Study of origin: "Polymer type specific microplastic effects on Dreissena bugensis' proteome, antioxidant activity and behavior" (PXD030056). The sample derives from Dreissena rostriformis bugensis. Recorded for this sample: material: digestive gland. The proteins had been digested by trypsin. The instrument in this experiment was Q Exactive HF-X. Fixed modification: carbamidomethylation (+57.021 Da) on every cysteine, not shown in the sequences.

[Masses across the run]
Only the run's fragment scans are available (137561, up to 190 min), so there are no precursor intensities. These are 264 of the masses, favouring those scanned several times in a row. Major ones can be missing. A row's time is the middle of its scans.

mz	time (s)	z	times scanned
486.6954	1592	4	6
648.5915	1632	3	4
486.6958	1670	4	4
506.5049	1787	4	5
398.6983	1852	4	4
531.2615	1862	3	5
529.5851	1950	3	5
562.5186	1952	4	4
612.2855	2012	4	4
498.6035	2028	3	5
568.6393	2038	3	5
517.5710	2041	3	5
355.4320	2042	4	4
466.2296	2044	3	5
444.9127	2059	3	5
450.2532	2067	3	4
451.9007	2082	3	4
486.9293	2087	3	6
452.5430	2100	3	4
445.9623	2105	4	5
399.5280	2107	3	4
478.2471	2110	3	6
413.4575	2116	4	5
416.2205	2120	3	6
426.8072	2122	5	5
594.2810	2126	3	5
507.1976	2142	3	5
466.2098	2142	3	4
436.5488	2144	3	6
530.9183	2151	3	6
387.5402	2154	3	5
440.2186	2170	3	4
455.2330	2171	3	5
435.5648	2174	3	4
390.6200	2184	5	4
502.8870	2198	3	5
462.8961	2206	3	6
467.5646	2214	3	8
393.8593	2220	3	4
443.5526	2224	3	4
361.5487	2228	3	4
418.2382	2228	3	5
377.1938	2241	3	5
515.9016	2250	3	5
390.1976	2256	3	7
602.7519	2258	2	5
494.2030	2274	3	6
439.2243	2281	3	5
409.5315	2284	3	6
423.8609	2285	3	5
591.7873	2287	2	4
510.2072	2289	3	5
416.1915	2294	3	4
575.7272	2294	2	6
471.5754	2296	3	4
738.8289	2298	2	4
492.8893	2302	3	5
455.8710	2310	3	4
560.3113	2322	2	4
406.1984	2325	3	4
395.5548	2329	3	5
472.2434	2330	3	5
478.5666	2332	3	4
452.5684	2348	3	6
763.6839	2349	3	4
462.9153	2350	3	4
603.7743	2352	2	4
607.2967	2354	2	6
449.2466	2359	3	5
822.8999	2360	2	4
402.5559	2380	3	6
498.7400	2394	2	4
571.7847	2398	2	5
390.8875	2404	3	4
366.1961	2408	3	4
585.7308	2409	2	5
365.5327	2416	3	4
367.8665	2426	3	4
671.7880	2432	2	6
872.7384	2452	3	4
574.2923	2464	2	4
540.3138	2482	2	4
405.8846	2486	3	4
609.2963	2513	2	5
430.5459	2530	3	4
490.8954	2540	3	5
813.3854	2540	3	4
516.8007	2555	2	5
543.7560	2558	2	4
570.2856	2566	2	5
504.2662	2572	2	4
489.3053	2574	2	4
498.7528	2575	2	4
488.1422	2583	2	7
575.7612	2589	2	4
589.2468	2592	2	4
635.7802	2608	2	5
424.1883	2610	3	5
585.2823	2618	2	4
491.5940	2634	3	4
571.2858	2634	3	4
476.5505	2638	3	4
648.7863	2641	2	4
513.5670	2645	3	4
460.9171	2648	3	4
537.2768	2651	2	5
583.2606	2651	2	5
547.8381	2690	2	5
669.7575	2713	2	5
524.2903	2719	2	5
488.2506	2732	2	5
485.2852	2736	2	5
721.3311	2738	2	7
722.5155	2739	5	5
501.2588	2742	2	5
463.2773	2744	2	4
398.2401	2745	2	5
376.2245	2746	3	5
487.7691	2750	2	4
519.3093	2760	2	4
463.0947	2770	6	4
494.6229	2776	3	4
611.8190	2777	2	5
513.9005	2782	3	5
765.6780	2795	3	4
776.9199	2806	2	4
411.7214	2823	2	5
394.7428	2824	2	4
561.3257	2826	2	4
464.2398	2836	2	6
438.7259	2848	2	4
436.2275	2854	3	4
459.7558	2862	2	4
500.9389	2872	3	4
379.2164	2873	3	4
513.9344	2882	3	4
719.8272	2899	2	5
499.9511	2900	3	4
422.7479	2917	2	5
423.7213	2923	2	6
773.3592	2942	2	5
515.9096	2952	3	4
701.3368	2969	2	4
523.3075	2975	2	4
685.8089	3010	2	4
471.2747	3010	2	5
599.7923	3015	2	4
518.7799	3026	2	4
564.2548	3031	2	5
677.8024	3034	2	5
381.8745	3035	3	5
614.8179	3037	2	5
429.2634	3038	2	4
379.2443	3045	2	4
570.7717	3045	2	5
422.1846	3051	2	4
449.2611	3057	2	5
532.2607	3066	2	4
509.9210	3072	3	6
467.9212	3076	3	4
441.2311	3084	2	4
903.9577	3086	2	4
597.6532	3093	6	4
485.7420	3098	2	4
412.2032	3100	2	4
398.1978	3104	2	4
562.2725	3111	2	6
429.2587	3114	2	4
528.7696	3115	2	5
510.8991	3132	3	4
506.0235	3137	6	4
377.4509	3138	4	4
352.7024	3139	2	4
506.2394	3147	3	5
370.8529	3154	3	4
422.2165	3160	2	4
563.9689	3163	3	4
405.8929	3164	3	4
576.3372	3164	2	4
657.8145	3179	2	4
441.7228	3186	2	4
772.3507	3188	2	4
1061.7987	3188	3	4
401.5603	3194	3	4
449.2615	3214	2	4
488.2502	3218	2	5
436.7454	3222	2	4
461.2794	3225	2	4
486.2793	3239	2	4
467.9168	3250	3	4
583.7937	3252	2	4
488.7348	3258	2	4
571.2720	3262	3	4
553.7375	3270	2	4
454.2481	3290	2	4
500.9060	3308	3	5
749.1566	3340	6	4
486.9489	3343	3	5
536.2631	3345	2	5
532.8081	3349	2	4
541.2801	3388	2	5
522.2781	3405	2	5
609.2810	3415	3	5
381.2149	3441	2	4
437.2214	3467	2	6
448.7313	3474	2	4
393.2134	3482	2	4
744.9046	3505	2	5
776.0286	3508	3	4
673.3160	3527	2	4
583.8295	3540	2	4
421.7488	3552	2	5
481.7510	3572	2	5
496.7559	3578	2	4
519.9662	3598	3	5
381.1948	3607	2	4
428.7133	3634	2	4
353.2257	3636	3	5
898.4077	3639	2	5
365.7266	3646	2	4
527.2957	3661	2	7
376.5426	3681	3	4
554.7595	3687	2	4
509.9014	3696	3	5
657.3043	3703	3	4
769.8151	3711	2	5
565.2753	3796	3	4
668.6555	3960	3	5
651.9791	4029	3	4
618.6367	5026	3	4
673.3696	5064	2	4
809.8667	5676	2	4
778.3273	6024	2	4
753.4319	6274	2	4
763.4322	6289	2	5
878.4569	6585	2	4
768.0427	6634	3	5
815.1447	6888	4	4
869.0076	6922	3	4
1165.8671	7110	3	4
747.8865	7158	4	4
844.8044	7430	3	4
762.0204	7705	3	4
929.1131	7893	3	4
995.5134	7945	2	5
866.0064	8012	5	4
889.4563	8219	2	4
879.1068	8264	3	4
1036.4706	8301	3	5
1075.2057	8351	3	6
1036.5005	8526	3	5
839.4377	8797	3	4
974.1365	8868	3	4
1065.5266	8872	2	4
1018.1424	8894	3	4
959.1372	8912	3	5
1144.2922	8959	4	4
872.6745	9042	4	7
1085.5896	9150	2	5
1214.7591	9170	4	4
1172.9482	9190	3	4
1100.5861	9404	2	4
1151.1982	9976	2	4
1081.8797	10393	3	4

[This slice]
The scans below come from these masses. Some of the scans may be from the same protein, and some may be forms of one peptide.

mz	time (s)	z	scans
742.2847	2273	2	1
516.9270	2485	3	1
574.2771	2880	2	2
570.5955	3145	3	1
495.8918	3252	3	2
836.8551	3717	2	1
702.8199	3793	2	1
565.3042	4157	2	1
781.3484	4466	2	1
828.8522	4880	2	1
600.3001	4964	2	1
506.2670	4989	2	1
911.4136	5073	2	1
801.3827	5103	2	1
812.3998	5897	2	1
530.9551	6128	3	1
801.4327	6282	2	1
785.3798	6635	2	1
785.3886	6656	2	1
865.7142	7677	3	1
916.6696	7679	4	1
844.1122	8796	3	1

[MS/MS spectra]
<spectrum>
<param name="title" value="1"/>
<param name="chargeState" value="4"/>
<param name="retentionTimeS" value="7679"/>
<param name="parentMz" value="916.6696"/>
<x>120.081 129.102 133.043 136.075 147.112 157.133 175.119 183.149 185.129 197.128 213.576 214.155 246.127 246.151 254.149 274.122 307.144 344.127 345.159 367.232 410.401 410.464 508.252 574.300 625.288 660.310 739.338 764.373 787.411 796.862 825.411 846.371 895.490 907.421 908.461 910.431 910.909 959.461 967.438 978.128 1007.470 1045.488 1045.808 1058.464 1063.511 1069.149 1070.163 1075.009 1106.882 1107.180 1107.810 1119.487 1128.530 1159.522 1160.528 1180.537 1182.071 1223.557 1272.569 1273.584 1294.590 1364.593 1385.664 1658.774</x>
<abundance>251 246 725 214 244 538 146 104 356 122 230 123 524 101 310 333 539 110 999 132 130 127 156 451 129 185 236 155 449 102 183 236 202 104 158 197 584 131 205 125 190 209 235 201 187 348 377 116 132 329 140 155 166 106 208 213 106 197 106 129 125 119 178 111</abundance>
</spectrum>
Possible sequences: {"ALCIADSGFRPDPDTLLPMDIDECRETPGICK as its M+1 isotope": "tentative, 60%", "ALCIADSGFR[+0.9840]PDPDTLLPMDIDECRETPGICK": "speculative, 15%", "anything else": "speculative, 25%"}
The extra dalton could be deamidation or an isotope peak.
Source protein: Uncharacterized protein (DPMN_116489, A0A9D4QU00, Dreissena polymorpha), if the peptide is right
Matched peaks (first sequence): 120.08 -> immonium F, 129.10 -> y1-H2O, 133.04 -> immonium C(cam), 147.11 -> y1, 157.13 -> a2, 185.13 -> b2, 307.14 -> y2, 344.13 -> internal PMD, 345.16 -> b3, 574.30 -> y5, 625.29 -> y10++, 739.34 -> y12++, 796.86 -> y13++, 910.91 -> y15++, 967.44 -> y16++, 978.13 -> y25+++, 1045.49 -> y27+++, 1069.15 -> y28+++, 1180.54 -> y20++, 1364.59 -> y11

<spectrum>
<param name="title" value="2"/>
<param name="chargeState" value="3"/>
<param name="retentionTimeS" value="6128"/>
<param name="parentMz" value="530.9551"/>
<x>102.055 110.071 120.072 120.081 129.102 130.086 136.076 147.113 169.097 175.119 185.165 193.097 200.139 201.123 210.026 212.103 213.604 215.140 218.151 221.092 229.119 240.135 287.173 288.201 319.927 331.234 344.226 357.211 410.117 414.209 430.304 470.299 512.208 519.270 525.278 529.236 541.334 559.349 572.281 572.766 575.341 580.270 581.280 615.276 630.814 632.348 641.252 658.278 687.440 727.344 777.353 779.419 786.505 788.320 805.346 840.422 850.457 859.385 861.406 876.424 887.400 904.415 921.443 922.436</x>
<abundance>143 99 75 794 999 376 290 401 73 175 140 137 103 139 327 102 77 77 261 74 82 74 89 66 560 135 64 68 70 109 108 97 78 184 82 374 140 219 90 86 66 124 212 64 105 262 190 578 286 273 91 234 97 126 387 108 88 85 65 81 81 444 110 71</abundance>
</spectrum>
Possible sequences: unidentified

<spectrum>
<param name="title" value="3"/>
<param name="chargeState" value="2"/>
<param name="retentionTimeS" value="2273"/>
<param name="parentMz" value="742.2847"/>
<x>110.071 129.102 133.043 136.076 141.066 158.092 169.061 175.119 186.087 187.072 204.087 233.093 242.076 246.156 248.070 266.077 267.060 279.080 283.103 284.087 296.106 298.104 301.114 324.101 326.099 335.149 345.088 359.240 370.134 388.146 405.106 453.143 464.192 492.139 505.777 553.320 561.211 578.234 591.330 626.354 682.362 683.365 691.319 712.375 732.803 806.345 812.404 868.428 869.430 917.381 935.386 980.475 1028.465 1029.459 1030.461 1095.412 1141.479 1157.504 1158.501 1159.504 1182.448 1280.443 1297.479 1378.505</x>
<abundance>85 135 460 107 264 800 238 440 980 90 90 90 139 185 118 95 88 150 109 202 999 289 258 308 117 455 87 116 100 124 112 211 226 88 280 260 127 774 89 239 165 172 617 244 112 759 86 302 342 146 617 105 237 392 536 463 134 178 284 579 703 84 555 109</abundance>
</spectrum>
Possible sequences: {"NADSCEDINECR as its M+1 isotope": "firm, 99%"}
Source protein: Uncharacterized protein (DPMN_116489, A0A9D4QU00, Dreissena polymorpha)
Matched peaks: 133.04 -> immonium C(cam), 158.09 -> a2, 169.06 -> b2-NH3, 175.12 -> y1, 186.09 -> b2, 187.07 -> internal AD, 248.07 -> internal SC, 283.10 -> b3-H2O, 284.09 -> b3-NH3, 301.11 -> b3, 335.15 -> y2, 370.13 -> b4-H2O, 388.15 -> b4, 405.11 -> internal CED, 464.19 -> y3, 492.14 -> internal DSCE, 561.21 -> y4-NH3, 578.23 -> y4, 691.32 -> y5, 806.35 -> y6, 917.38 -> y7-H2O, 935.39 -> y7, 1095.41 -> y8, 1182.45 -> y9, 1280.44 -> y10-NH3, 1297.48 -> y10

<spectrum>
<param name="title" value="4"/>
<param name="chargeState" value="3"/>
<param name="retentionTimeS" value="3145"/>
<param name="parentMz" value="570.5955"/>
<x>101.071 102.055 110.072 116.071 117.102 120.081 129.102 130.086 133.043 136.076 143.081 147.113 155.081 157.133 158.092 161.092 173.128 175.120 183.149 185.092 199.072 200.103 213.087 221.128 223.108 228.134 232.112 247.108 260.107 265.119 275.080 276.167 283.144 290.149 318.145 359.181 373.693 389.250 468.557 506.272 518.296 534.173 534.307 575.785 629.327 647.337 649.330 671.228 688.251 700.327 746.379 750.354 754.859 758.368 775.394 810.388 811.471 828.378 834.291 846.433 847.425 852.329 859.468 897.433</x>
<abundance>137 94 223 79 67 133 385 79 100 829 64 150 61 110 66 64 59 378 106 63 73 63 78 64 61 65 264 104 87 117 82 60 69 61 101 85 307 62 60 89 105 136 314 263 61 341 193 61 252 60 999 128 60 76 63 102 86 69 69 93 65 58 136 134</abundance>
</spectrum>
Possible sequences: {"CVCNPGYLPDSSGKR": "firm, 99%"}
Source protein: Uncharacterized protein (DPMN_116489, A0A9D4QU00, Dreissena polymorpha)
Matched peaks: 133.04 -> a1, 136.08 -> immonium Y, 155.08 -> internal PG, 158.09 -> y1-NH3, 175.12 -> y1, 185.09 -> internal PD-CO, 213.09 -> internal PD, 232.11 -> a2, 260.11 -> b2, 275.08 -> internal CN, 318.15 -> internal PGY, 373.69 -> y7++, 534.17 -> b4, 534.31 -> y5, 649.33 -> y6, 671.23 -> b6-NH3, 688.25 -> b6, 746.38 -> y7, 834.29 -> b7-NH3, 859.47 -> y8
Probably mixed in: EDSYEETIR (2+), giving 389.25 -> y3, 518.30 -> y4, 647.34 -> y5, 897.43 -> y7

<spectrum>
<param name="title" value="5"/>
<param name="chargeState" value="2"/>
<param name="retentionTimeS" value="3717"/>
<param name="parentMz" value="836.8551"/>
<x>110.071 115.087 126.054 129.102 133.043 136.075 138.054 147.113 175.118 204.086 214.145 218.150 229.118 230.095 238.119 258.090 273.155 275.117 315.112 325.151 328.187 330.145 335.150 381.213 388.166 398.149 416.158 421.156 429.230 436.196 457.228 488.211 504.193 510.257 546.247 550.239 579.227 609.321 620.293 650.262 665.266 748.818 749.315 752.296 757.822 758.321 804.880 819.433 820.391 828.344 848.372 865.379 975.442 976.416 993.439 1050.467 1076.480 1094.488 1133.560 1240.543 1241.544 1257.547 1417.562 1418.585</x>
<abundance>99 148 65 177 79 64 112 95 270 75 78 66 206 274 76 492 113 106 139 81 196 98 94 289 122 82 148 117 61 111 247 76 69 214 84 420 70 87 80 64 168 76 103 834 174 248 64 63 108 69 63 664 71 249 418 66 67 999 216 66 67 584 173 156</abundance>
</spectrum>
Possible sequences: {"TGPCYTQLSDNTCR": "firm, 99%"}
Source protein: Uncharacterized protein (DPMN_116489, A0A9D4QU00, Dreissena polymorpha)
Matched peaks: 133.04 -> immonium C(cam), 136.08 -> immonium Y, 175.12 -> y1, 230.10 -> internal PC-CO, 238.12 -> b3-H2O, 258.09 -> internal PC, 315.11 -> internal GPC, 335.15 -> y2, 388.17 -> a4, 398.15 -> b4-H2O, 416.16 -> b4, 421.16 -> internal PCY, 436.20 -> y3, 488.21 -> y8-H2O++, 550.24 -> y4, 579.23 -> b5, 650.26 -> internal PCYTQ, 665.27 -> y5, 748.82 -> y12-H2O++, 749.32 -> y12-NH3++, 752.30 -> y6, 757.82 -> y12++, 758.32 -> y12++ M+1, 828.34 -> precursor-NH3++, 865.38 -> y7, 976.42 -> y8-NH3, 993.44 -> y8, 1076.48 -> y9-H2O, 1094.49 -> y9, 1257.55 -> y10

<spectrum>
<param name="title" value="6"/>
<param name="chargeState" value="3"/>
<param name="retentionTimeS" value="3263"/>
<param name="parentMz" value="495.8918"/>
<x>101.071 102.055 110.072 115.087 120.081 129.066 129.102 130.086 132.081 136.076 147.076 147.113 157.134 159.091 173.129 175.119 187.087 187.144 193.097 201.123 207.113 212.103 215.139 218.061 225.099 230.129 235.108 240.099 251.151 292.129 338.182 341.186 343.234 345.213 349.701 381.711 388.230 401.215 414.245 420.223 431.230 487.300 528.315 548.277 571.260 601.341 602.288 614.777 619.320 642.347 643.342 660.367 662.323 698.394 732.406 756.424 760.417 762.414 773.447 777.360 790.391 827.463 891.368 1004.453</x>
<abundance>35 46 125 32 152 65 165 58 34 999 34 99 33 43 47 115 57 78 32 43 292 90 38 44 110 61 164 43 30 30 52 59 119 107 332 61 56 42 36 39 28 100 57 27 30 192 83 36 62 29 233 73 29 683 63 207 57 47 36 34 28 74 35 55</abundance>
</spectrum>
Possible sequences: {"AWSHLCEPCPTK": "good, 90%"}
Source protein: Uncharacterized protein (DPMN_116489, A0A9D4QU00, Dreissena polymorpha)
Matched peaks: 102.06 -> immonium E, 110.07 -> immonium H, 129.10 -> y1-H2O, 130.09 -> y1-NH3, 147.11 -> y1, 159.09 -> immonium W, 230.13 -> a2, 345.21 -> y3, 571.26 -> y9++, 614.78 -> y10++, 891.37 -> y7, 1004.45 -> y8

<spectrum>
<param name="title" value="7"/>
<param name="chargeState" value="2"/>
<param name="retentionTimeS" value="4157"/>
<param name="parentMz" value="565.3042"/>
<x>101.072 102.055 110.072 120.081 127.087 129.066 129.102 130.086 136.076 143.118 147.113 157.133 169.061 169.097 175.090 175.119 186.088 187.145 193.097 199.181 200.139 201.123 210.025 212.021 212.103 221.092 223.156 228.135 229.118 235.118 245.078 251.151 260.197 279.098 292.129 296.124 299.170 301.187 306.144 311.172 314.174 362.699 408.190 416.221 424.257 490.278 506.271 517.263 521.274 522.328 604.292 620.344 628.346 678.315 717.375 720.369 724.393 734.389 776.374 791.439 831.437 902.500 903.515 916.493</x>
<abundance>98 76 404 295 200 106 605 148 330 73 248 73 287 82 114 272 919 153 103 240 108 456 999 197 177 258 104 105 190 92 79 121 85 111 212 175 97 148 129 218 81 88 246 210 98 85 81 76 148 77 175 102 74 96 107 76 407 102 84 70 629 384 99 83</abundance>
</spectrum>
Possible sequences: {"GQLPNVICTK": "firm, 99%"}
Source protein: Uncharacterized protein (DPMN_116489, A0A9D4QU00, Dreissena polymorpha)
Matched peaks: 101.07 -> immonium Q, 129.10 -> y1-H2O, 130.09 -> y1-NH3, 147.11 -> y1, 169.06 -> b2-NH3, 186.09 -> b2, 299.17 -> b3, 311.17 -> internal PNV, 408.19 -> y3, 416.22 -> y7++, 424.26 -> internal LPNV, 521.27 -> y4, 620.34 -> y5, 734.39 -> y6, 831.44 -> y7

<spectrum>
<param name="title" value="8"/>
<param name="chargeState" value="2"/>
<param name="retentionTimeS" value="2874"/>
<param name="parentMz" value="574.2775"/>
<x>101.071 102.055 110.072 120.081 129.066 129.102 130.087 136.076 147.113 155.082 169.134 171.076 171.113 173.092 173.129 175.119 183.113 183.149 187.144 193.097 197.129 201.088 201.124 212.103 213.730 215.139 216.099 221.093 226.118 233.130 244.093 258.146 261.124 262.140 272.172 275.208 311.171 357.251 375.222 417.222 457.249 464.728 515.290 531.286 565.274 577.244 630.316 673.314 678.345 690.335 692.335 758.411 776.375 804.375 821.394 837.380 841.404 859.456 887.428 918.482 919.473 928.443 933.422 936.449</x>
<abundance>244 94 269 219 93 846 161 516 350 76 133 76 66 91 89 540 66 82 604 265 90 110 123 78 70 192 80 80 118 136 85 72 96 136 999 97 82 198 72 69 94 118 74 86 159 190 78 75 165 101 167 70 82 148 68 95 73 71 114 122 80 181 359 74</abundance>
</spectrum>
Possible sequences: {"TIENLCANGR": "good, 90%"}
Source protein: Uncharacterized protein (DPMN_116489, A0A9D4QU00, Dreissena polymorpha)
Matched peaks: 102.06 -> immonium E, 175.12 -> y1, 187.14 -> a2, 197.13 -> b2-H2O, 215.14 -> b2, 417.22 -> y4, 565.27 -> precursor-H2O++, 673.31 -> y6-NH3, 690.34 -> y6, 804.38 -> y7, 933.42 -> y8

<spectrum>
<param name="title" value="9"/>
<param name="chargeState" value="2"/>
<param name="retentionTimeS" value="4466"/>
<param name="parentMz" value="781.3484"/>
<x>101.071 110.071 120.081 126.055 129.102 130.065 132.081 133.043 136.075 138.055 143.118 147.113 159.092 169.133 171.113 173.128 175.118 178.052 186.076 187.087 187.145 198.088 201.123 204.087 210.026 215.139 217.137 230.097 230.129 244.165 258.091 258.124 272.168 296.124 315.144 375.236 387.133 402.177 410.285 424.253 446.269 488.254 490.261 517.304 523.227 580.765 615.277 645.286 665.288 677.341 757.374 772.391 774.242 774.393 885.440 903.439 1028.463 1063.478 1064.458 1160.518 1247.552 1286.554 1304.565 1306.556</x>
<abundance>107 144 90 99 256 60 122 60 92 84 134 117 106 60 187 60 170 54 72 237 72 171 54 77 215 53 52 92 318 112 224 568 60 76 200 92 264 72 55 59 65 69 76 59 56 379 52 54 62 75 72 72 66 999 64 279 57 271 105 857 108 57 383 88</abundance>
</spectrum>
Possible sequences: {"AWGSPCEPCAASIR": "firm, 99%"}
Source protein: Uncharacterized protein (DPMN_116489, A0A9D4QU00, Dreissena polymorpha)
Matched peaks: 133.04 -> immonium C(cam), 159.09 -> immonium W, 173.13 -> internal SI-CO, 175.12 -> y1, 201.12 -> internal SI, 230.10 -> internal PC-CO, 230.13 -> a2, 258.09 -> internal PC, 258.12 -> b2, 315.14 -> b3, 375.24 -> y3, 387.13 -> internal PCE, 402.18 -> b4, 446.27 -> y4, 517.30 -> y5, 523.23 -> y9-H2O++, 580.77 -> y10++, 615.28 -> y11-H2O++, 677.34 -> y6, 757.37 -> y7-NH3, 774.39 -> y7, 885.44 -> y8-H2O, 903.44 -> y8, 1063.48 -> y9, 1160.52 -> y10, 1247.55 -> y11, 1286.55 -> y12-H2O, 1304.57 -> y12

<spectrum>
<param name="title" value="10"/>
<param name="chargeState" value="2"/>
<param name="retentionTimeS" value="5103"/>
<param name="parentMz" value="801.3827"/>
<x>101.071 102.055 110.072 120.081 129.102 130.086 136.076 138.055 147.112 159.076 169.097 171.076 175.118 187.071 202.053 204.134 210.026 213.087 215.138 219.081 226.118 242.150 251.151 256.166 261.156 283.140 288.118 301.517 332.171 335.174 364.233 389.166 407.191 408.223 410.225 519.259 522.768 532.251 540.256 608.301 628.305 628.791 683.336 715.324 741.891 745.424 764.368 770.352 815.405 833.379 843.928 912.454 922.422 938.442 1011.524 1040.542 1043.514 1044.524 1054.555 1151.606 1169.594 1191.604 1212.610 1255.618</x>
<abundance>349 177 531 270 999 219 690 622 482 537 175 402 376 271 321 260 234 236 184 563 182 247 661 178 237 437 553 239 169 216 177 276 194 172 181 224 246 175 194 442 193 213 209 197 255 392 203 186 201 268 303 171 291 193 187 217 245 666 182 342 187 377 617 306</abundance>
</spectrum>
Possible sequences: {"AM[+15.9949]QPM[+15.9949]SGFAIQFNK": "good, 90%"}
Source protein: Clathrin adaptor alpha/beta/gamma-adaptin appendage Ig-like subdomain domain-containing protein (DPMN_007483, A0A9D4MXF7, Dreissena polymorpha)
Matched peaks: 101.07 -> immonium Q, 120.08 -> immonium F, 129.10 -> y1-H2O, 130.09 -> y1-NH3, 147.11 -> y1, 219.08 -> b2, 261.16 -> y2, 283.14 -> b3-CH4SO, 408.22 -> y3, 519.26 -> y4-NH3, 628.31 -> y11++, 683.34 -> y12-H2O++, 1011.52 -> y9, 1255.62 -> y11

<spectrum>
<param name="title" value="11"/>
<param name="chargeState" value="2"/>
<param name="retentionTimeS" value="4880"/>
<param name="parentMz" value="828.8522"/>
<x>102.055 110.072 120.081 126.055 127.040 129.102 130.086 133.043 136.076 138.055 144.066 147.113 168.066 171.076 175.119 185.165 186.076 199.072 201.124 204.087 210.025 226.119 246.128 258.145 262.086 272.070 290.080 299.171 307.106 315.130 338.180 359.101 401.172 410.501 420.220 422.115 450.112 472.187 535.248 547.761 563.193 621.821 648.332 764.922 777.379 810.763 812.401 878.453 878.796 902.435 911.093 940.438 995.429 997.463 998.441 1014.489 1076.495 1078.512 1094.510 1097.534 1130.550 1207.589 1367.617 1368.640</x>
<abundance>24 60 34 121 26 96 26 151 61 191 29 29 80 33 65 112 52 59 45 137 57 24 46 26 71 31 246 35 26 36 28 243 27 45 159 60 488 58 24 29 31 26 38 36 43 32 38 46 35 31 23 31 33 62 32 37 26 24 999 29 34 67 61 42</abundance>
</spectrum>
Possible sequences: {"CECLPGYELDSTGR": "firm, 99%"}
Source protein: Uncharacterized protein (DPMN_116489, A0A9D4QU00, Dreissena polymorpha)
Matched peaks: 102.06 -> immonium E, 133.04 -> a1, 136.08 -> immonium Y, 175.12 -> y1, 262.09 -> a2, 272.07 -> b2-H2O, 290.08 -> b2, 420.22 -> y4, 422.12 -> a3, 450.11 -> b3, 535.25 -> y5, 547.76 -> y10++, 563.19 -> b4, 648.33 -> y6, 777.38 -> y7, 940.44 -> y8, 997.46 -> y9, 1076.50 -> y10-H2O, 1094.51 -> y10, 1207.59 -> y11, 1367.62 -> y12

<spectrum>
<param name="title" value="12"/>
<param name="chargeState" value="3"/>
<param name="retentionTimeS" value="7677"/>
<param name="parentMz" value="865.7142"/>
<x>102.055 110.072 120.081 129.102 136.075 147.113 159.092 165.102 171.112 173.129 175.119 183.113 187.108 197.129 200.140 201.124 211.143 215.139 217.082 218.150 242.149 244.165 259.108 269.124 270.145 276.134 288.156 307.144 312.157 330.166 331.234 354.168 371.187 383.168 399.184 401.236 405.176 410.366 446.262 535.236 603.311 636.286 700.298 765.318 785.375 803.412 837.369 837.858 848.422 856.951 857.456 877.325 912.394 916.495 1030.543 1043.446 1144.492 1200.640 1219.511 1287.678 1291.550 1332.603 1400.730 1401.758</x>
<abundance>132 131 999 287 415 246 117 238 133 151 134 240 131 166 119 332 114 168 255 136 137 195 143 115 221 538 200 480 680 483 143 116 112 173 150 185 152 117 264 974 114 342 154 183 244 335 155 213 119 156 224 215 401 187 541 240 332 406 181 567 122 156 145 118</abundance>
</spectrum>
Possible sequences: {"FQESETLSPGNNFTMFETPMCK": "firm, 99%"}
Source protein: omega-amidase (DPMN_165743, A0A9D4EWP7, Dreissena polymorpha)
Matched peaks: 102.06 -> immonium E, 120.08 -> immonium F, 129.10 -> y1-H2O, 147.11 -> y1, 259.11 -> b2-NH3, 269.12 -> internal PGN, 276.13 -> b2, 307.14 -> y2, 383.17 -> y6++, 405.18 -> b3, 535.24 -> y4, 636.29 -> y5, 765.32 -> y6, 837.37 -> y14++, 912.39 -> y7, 1043.45 -> y8, 1144.49 -> y9, 1291.55 -> y10
Probably mixed in: ISELSGLNIEDIDIAK (2+), giving 201.12 -> b2, 218.15 -> y2, 330.17 -> b3, 331.23 -> y3, 446.26 -> y4, 803.41 -> y7, 916.50 -> y8, 1030.54 -> y9, 1200.64 -> y11, 1287.68 -> y12

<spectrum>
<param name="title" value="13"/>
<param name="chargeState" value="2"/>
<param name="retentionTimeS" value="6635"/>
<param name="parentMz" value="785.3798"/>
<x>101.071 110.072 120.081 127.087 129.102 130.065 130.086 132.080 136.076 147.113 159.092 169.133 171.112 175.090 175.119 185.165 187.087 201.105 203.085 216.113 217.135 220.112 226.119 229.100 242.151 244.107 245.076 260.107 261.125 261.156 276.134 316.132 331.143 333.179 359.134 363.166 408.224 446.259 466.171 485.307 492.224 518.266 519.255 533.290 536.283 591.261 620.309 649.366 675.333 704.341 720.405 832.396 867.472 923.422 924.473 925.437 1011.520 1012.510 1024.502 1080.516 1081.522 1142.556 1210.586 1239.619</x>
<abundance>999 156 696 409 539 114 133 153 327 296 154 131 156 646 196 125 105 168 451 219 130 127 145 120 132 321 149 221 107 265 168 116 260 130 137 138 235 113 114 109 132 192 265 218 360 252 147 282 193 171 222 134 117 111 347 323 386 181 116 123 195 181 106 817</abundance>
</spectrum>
Against scan 10, this peptide measures about 32.01 Da lighter. Recurring here: that scan's y1, y2, y3 and y9.
Possible sequences: {"AMQPMSGFAIQFNK": "firm, 99%"}
Source protein: Clathrin adaptor alpha/beta/gamma-adaptin appendage Ig-like subdomain domain-containing protein (DPMN_007483, A0A9D4MXF7, Dreissena polymorpha)
Matched peaks: 101.07 -> immonium Q, 120.08 -> immonium F, 129.10 -> y1-H2O, 130.09 -> y1-NH3, 147.11 -> y1, 175.09 -> a2, 203.09 -> b2, 261.16 -> y2, 276.13 -> internal GFA, 316.13 -> internal PMS, 331.14 -> b3, 363.17 -> internal SGFA, 408.22 -> y3, 519.26 -> y4-NH3, 536.28 -> y4, 591.26 -> internal PMSGFA, 620.31 -> y11++, 649.37 -> y5, 675.33 -> y12-H2O++, 720.41 -> y6, 867.47 -> y7, 1011.52 -> y9, 1142.56 -> y10, 1239.62 -> y11
Probably mixed in: GWDEGVMQMSLGEK (2+), giving 244.11 -> b2, 333.18 -> y3, 359.13 -> b3, 446.26 -> y4, 533.29 -> y5

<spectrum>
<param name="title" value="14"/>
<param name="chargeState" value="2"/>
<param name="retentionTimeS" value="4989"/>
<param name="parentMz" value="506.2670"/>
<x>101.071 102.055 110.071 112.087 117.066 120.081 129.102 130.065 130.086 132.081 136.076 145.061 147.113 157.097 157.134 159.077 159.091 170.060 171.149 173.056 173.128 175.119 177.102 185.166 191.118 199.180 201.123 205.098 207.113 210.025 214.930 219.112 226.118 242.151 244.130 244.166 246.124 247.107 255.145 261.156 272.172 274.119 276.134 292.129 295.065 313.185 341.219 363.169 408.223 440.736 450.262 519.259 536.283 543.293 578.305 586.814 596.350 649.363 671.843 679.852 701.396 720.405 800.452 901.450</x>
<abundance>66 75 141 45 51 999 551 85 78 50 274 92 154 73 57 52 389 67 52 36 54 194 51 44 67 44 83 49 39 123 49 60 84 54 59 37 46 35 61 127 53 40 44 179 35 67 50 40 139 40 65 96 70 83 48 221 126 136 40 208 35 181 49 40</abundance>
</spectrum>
Compared with scan 13, this peptide measures about 558.23 Da lighter. Shared peaks include that scan's y1, y2, y3, y4, y5 and y6.
Possible sequences: {"SGFAIQFNK": "firm, 99%"}
Source protein: Clathrin adaptor alpha/beta/gamma-adaptin appendage Ig-like subdomain domain-containing protein (DPMN_007483, A0A9D4MXF7, Dreissena polymorpha)
Matched peaks: 101.07 -> immonium Q, 117.07 -> a2, 120.08 -> immonium F, 129.10 -> y1-H2O, 130.09 -> y1-NH3, 145.06 -> b2, 147.11 -> y1, 244.13 -> y2-NH3, 261.16 -> y2, 274.12 -> b3-H2O, 276.13 -> internal GFA, 292.13 -> b3, 313.19 -> internal AIQ, 363.17 -> b4, 408.22 -> y3, 519.26 -> y4-NH3, 536.28 -> y4, 649.36 -> y5, 720.41 -> y6

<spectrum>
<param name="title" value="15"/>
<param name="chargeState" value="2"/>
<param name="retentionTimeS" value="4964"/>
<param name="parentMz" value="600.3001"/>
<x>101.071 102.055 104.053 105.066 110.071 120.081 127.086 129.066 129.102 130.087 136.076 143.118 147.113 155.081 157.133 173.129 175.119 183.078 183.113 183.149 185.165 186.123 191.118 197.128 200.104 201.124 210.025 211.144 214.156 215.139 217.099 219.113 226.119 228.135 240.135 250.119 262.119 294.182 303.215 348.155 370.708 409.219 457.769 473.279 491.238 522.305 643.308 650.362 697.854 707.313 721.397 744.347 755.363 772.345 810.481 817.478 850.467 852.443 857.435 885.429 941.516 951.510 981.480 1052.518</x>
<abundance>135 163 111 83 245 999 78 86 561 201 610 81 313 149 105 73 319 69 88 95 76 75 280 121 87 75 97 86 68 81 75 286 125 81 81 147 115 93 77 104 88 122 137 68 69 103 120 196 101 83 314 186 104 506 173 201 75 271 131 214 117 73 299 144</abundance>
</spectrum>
Possible sequences: {"FAEMAQIYAR": "firm, 99%"}
Source protein: omega-amidase (DPMN_165743, A0A9D4EWP7, Dreissena polymorpha)
Matched peaks: 101.07 -> immonium Q, 102.06 -> immonium E, 104.05 -> immonium M, 120.08 -> immonium F, 136.08 -> immonium Y, 175.12 -> y1, 191.12 -> a2, 219.11 -> b2, 348.16 -> b3, 409.22 -> y3, 522.31 -> y4, 650.36 -> y5, 721.40 -> y6, 852.44 -> y7, 981.48 -> y8, 1052.52 -> y9
Probably mixed in: LEDREELPGAINTLTK (3+), giving 147.11 -> y1, 643.31 -> b5, 772.35 -> b6, 817.48 -> y8, 885.43 -> b7

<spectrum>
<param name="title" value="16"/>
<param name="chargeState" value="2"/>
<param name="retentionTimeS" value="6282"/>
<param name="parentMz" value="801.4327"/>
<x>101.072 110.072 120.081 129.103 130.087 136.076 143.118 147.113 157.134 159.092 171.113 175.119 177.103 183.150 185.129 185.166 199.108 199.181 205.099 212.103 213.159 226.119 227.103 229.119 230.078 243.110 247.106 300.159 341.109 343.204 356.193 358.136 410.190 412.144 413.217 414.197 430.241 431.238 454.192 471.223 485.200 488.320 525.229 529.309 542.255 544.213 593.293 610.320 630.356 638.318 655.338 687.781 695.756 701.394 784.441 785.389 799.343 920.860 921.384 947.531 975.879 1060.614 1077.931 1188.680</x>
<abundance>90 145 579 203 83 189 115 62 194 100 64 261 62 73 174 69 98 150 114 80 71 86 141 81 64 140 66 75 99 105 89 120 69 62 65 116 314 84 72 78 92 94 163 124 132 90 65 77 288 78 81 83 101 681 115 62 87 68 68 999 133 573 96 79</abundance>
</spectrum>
Possible sequences: {"ALDNQLFVATVSPAR": "firm, 99%"}
Source protein: omega-amidase (DPMN_165743, A0A9D4EWP7, Dreissena polymorpha)
Matched peaks: 101.07 -> immonium Q, 120.08 -> immonium F, 143.12 -> internal VA-CO, 157.13 -> a2, 171.11 -> internal VA, 175.12 -> y1, 185.13 -> b2, 229.12 -> internal LD, 230.08 -> internal DN, 243.11 -> internal NQ, 300.16 -> b3, 356.19 -> internal NQL, 358.14 -> internal DNQ, 413.22 -> y4-NH3, 414.20 -> b4, 430.24 -> y4, 471.22 -> internal LDNQ, 525.23 -> b5-NH3, 529.31 -> y5, 542.26 -> b5, 630.36 -> y6, 638.32 -> b6-NH3, 655.34 -> b6, 701.39 -> y7, 785.39 -> b7-NH3, 947.53 -> y9, 1060.61 -> y10, 1188.68 -> y11

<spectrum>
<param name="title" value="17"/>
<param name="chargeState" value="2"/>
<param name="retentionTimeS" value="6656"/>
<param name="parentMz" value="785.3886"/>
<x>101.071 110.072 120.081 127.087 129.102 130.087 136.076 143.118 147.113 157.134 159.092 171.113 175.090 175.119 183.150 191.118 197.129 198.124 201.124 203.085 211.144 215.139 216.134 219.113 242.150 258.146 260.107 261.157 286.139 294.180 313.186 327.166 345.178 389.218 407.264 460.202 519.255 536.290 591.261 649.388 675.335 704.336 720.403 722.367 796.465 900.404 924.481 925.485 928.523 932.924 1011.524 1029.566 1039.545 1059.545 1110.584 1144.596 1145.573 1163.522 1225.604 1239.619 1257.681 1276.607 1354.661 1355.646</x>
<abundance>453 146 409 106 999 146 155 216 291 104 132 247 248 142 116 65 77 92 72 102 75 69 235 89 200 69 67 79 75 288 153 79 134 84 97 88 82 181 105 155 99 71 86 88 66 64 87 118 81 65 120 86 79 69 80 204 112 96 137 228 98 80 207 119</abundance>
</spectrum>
The same precursor as scan 13 and at about the same time. The peaks in common include that scan's b2, y1, y2, y6, y9 and y11.
Possible sequences: {"AMQPMSGFAIQFNK": "good, 90%"}
Source protein: Clathrin adaptor alpha/beta/gamma-adaptin appendage Ig-like subdomain domain-containing protein (DPMN_007483, A0A9D4MXF7, Dreissena polymorpha)
Matched peaks: 101.07 -> immonium Q, 120.08 -> immonium F, 129.10 -> y1-H2O, 130.09 -> y1-NH3, 147.11 -> y1, 175.09 -> a2, 203.09 -> b2, 261.16 -> y2, 313.19 -> internal AIQ, 389.22 -> internal IQF, 519.26 -> y4-NH3, 591.26 -> internal PMSGFA, 675.34 -> y12-H2O++, 720.40 -> y6, 1011.52 -> y9, 1239.62 -> y11

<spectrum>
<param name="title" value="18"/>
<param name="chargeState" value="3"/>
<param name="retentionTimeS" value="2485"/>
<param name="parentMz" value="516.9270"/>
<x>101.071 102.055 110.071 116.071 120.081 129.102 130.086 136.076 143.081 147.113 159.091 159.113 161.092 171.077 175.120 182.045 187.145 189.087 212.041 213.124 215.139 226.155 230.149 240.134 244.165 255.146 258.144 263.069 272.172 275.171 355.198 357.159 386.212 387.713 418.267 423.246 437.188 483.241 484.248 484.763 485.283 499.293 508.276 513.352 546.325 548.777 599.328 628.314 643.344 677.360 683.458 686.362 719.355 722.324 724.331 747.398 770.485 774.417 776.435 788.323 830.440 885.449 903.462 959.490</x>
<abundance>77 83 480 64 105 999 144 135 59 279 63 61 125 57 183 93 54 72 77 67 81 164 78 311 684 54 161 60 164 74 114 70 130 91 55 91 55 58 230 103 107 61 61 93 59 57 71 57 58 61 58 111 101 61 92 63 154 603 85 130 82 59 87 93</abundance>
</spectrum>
Possible sequences: no reliable match

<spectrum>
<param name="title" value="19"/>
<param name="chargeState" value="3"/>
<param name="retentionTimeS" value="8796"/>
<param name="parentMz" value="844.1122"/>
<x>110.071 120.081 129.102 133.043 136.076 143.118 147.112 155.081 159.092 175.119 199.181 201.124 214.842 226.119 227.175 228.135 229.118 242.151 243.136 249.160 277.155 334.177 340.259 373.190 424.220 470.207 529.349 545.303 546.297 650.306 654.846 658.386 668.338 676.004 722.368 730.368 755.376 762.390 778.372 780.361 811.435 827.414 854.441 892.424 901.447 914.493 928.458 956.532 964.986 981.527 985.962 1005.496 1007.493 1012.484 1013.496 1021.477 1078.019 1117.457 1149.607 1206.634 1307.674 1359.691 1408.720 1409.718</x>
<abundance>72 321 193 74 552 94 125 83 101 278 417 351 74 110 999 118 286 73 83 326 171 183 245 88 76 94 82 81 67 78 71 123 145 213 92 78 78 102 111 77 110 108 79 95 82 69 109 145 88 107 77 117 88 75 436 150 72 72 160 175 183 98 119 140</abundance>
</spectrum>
Possible sequences: {"LLIYPGAFNMTTGPAHWELLQR as its M+2 isotope": "firm, 99%"}
Source protein: omega-amidase (DPMN_165743, A0A9D4EWP7, Dreissena polymorpha)
Matched peaks: 110.07 -> immonium H, 120.08 -> immonium F, 136.08 -> immonium Y, 155.08 -> internal PG, 159.09 -> immonium W, 175.12 -> y1, 199.18 -> a2, 226.12 -> internal PGA, 227.18 -> b2, 242.15 -> internal LQ, 243.14 -> internal EL, 249.16 -> internal IY-CO, 277.16 -> internal IY, 340.26 -> b3, 529.35 -> y4, 658.39 -> y5, 827.41 -> y14++, 892.42 -> y15-NH3++, 964.99 -> y17++, 981.53 -> y7, 1013.50 -> y18++, 1149.61 -> y9, 1206.63 -> y10, 1307.67 -> y11, 1408.72 -> y12, 1409.72 -> y12 M+1

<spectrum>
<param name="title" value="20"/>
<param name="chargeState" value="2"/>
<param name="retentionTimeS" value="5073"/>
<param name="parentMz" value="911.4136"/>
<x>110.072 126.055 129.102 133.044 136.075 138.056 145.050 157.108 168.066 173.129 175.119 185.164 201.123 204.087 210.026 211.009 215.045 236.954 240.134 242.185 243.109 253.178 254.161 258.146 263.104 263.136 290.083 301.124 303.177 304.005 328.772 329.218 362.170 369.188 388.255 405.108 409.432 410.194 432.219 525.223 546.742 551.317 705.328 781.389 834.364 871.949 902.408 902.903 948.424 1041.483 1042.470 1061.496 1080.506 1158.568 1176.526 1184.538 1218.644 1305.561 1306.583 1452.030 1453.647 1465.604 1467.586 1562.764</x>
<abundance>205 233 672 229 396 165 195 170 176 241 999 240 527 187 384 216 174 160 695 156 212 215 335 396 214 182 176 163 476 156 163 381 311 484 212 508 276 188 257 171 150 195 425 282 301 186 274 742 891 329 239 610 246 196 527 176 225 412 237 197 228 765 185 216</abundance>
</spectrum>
Possible sequences: {"VTGVCEDINECLEQR": "good, 90%"}
Source protein: Uncharacterized protein (DPMN_116489, A0A9D4QU00, Dreissena polymorpha)
Matched peaks: 133.04 -> immonium C(cam), 157.11 -> y1-H2O, 173.13 -> a2, 175.12 -> y1, 201.12 -> b2, 240.13 -> b3-H2O, 258.15 -> b3, 303.18 -> y2, 405.11 -> internal CED, 432.22 -> y3, 705.33 -> y5, 834.36 -> y6, 902.41 -> precursor-H2O++, 902.90 -> precursor-NH3++, 948.42 -> y7, 1061.50 -> y8, 1176.53 -> y9, 1305.56 -> y10, 1465.60 -> y11

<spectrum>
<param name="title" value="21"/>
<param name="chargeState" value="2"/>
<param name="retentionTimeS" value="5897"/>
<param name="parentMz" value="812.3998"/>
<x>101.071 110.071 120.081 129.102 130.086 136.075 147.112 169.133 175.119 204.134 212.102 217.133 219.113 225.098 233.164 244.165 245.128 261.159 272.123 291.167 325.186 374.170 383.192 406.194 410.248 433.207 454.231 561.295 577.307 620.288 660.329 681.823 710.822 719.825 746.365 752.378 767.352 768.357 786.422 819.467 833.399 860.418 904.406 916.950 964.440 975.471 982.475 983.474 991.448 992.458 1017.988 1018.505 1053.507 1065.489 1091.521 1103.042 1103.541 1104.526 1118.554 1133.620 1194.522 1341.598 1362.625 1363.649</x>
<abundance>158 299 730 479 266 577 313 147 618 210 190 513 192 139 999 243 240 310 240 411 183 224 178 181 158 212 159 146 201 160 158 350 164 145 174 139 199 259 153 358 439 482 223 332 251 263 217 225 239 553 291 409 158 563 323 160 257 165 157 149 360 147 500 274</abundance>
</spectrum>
Possible sequences: none found

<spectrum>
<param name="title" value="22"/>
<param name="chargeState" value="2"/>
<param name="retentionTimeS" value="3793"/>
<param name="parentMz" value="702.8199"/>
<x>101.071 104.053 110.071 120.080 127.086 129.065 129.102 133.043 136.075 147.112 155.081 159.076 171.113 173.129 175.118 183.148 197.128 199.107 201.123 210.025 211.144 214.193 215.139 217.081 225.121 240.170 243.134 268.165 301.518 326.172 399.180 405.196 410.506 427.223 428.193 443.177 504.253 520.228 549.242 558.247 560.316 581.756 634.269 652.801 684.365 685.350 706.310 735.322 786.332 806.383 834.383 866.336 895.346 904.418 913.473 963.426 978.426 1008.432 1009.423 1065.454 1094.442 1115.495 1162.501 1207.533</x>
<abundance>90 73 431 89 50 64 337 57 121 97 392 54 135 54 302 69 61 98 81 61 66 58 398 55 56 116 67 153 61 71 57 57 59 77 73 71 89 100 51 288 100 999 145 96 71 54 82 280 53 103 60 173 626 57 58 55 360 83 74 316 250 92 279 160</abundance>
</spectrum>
Possible sequences: {"EIPGICTNGQCR": "firm, 99%"}
Source protein: Uncharacterized protein (DPMN_116489, A0A9D4QU00, Dreissena polymorpha)
Matched peaks: 101.07 -> immonium Q, 133.04 -> immonium C(cam), 175.12 -> y1, 215.14 -> a2, 225.12 -> b2-H2O, 243.13 -> b2, 268.17 -> internal IPG, 428.19 -> internal PGIC, 520.23 -> y4, 581.76 -> y10++, 634.27 -> y5, 735.32 -> y6, 895.35 -> y7, 1008.43 -> y8, 1065.45 -> y9, 1162.50 -> y10

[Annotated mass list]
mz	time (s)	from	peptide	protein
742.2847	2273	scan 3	NADSCEDINECR as its M+1 isotope	Uncharacterized protein (A0A9D4QU00)
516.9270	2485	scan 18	no label	-
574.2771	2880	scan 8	TIENLCANGR	Uncharacterized protein (A0A9D4QU00)
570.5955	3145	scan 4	CVCNPGYLPDSSGKR	Uncharacterized protein (A0A9D4QU00)
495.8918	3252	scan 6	AWSHLCEPCPTK	Uncharacterized protein (A0A9D4QU00)
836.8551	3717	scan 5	TGPCYTQLSDNTCR	Uncharacterized protein (A0A9D4QU00)
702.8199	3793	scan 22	EIPGICTNGQCR	Uncharacterized protein (A0A9D4QU00)
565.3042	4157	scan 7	GQLPNVICTK	Uncharacterized protein (A0A9D4QU00)
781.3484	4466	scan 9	AWGSPCEPCAASIR	Uncharacterized protein (A0A9D4QU00)
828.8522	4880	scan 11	CECLPGYELDSTGR	Uncharacterized protein (A0A9D4QU00)
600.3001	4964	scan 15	FAEMAQIYAR	omega-amidase (A0A9D4EWP7)
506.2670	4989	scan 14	SGFAIQFNK	Clathrin adaptor alpha/beta/gamma-adaptin appendage Ig-like subdomain domain-containing protein (A0A9D4MXF7)
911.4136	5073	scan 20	VTGVCEDINECLEQR	Uncharacterized protein (A0A9D4QU00)
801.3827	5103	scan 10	AM[+15.9949]QPM[+15.9949]SGFAIQFNK	Clathrin adaptor alpha/beta/gamma-adaptin appendage Ig-like subdomain domain-containing protein (A0A9D4MXF7)
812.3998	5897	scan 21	no label	-
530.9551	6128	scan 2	no label	-
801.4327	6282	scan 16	ALDNQLFVATVSPAR	omega-amidase (A0A9D4EWP7)
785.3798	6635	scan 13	AMQPMSGFAIQFNK	Clathrin adaptor alpha/beta/gamma-adaptin appendage Ig-like subdomain domain-containing protein (A0A9D4MXF7)
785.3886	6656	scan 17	AMQPMSGFAIQFNK	Clathrin adaptor alpha/beta/gamma-adaptin appendage Ig-like subdomain domain-containing protein (A0A9D4MXF7)
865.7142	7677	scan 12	FQESETLSPGNNFTMFETPMCK	omega-amidase (A0A9D4EWP7)
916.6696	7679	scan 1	ALCIADSGFRPDPDTLLPMDIDECRETPGICK as its M+1 isotope (uncertain)	Uncharacterized protein (A0A9D4QU00), if the peptide is right
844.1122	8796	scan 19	LLIYPGAFNMTTGPAHWELLQR as its M+2 isotope	omega-amidase (A0A9D4EWP7)

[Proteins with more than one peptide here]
- Scans 3, 4, 5, 6, 7, 8, 9, 11, 20 and 22: 10 peptides of Uncharacterized protein (DPMN_116489, A0A9D4QU00, Dreissena polymorpha). These scans cover residues 101-124, 200-214, 660-674, 794-807, 901-912, 941-952, 1915-1936 and 2062-2075 of its 2118 residues. Scan 1 may belong here too.
- Scans 10, 13, 14 and 17: 2 peptides of Clathrin adaptor alpha/beta/gamma-adaptin appendage Ig-like subdomain domain-containing protein (DPMN_007483, A0A9D4MXF7, Dreissena polymorpha). These scans cover residues 56-69 of its 77 residues.
- Scans 12, 15, 16 and 19: 4 peptides of omega-amidase (DPMN_165743, A0A9D4EWP7, Dreissena polymorpha). These scans cover residues 125-146, 157-166, 171-192 and 195-209 of its 277 residues.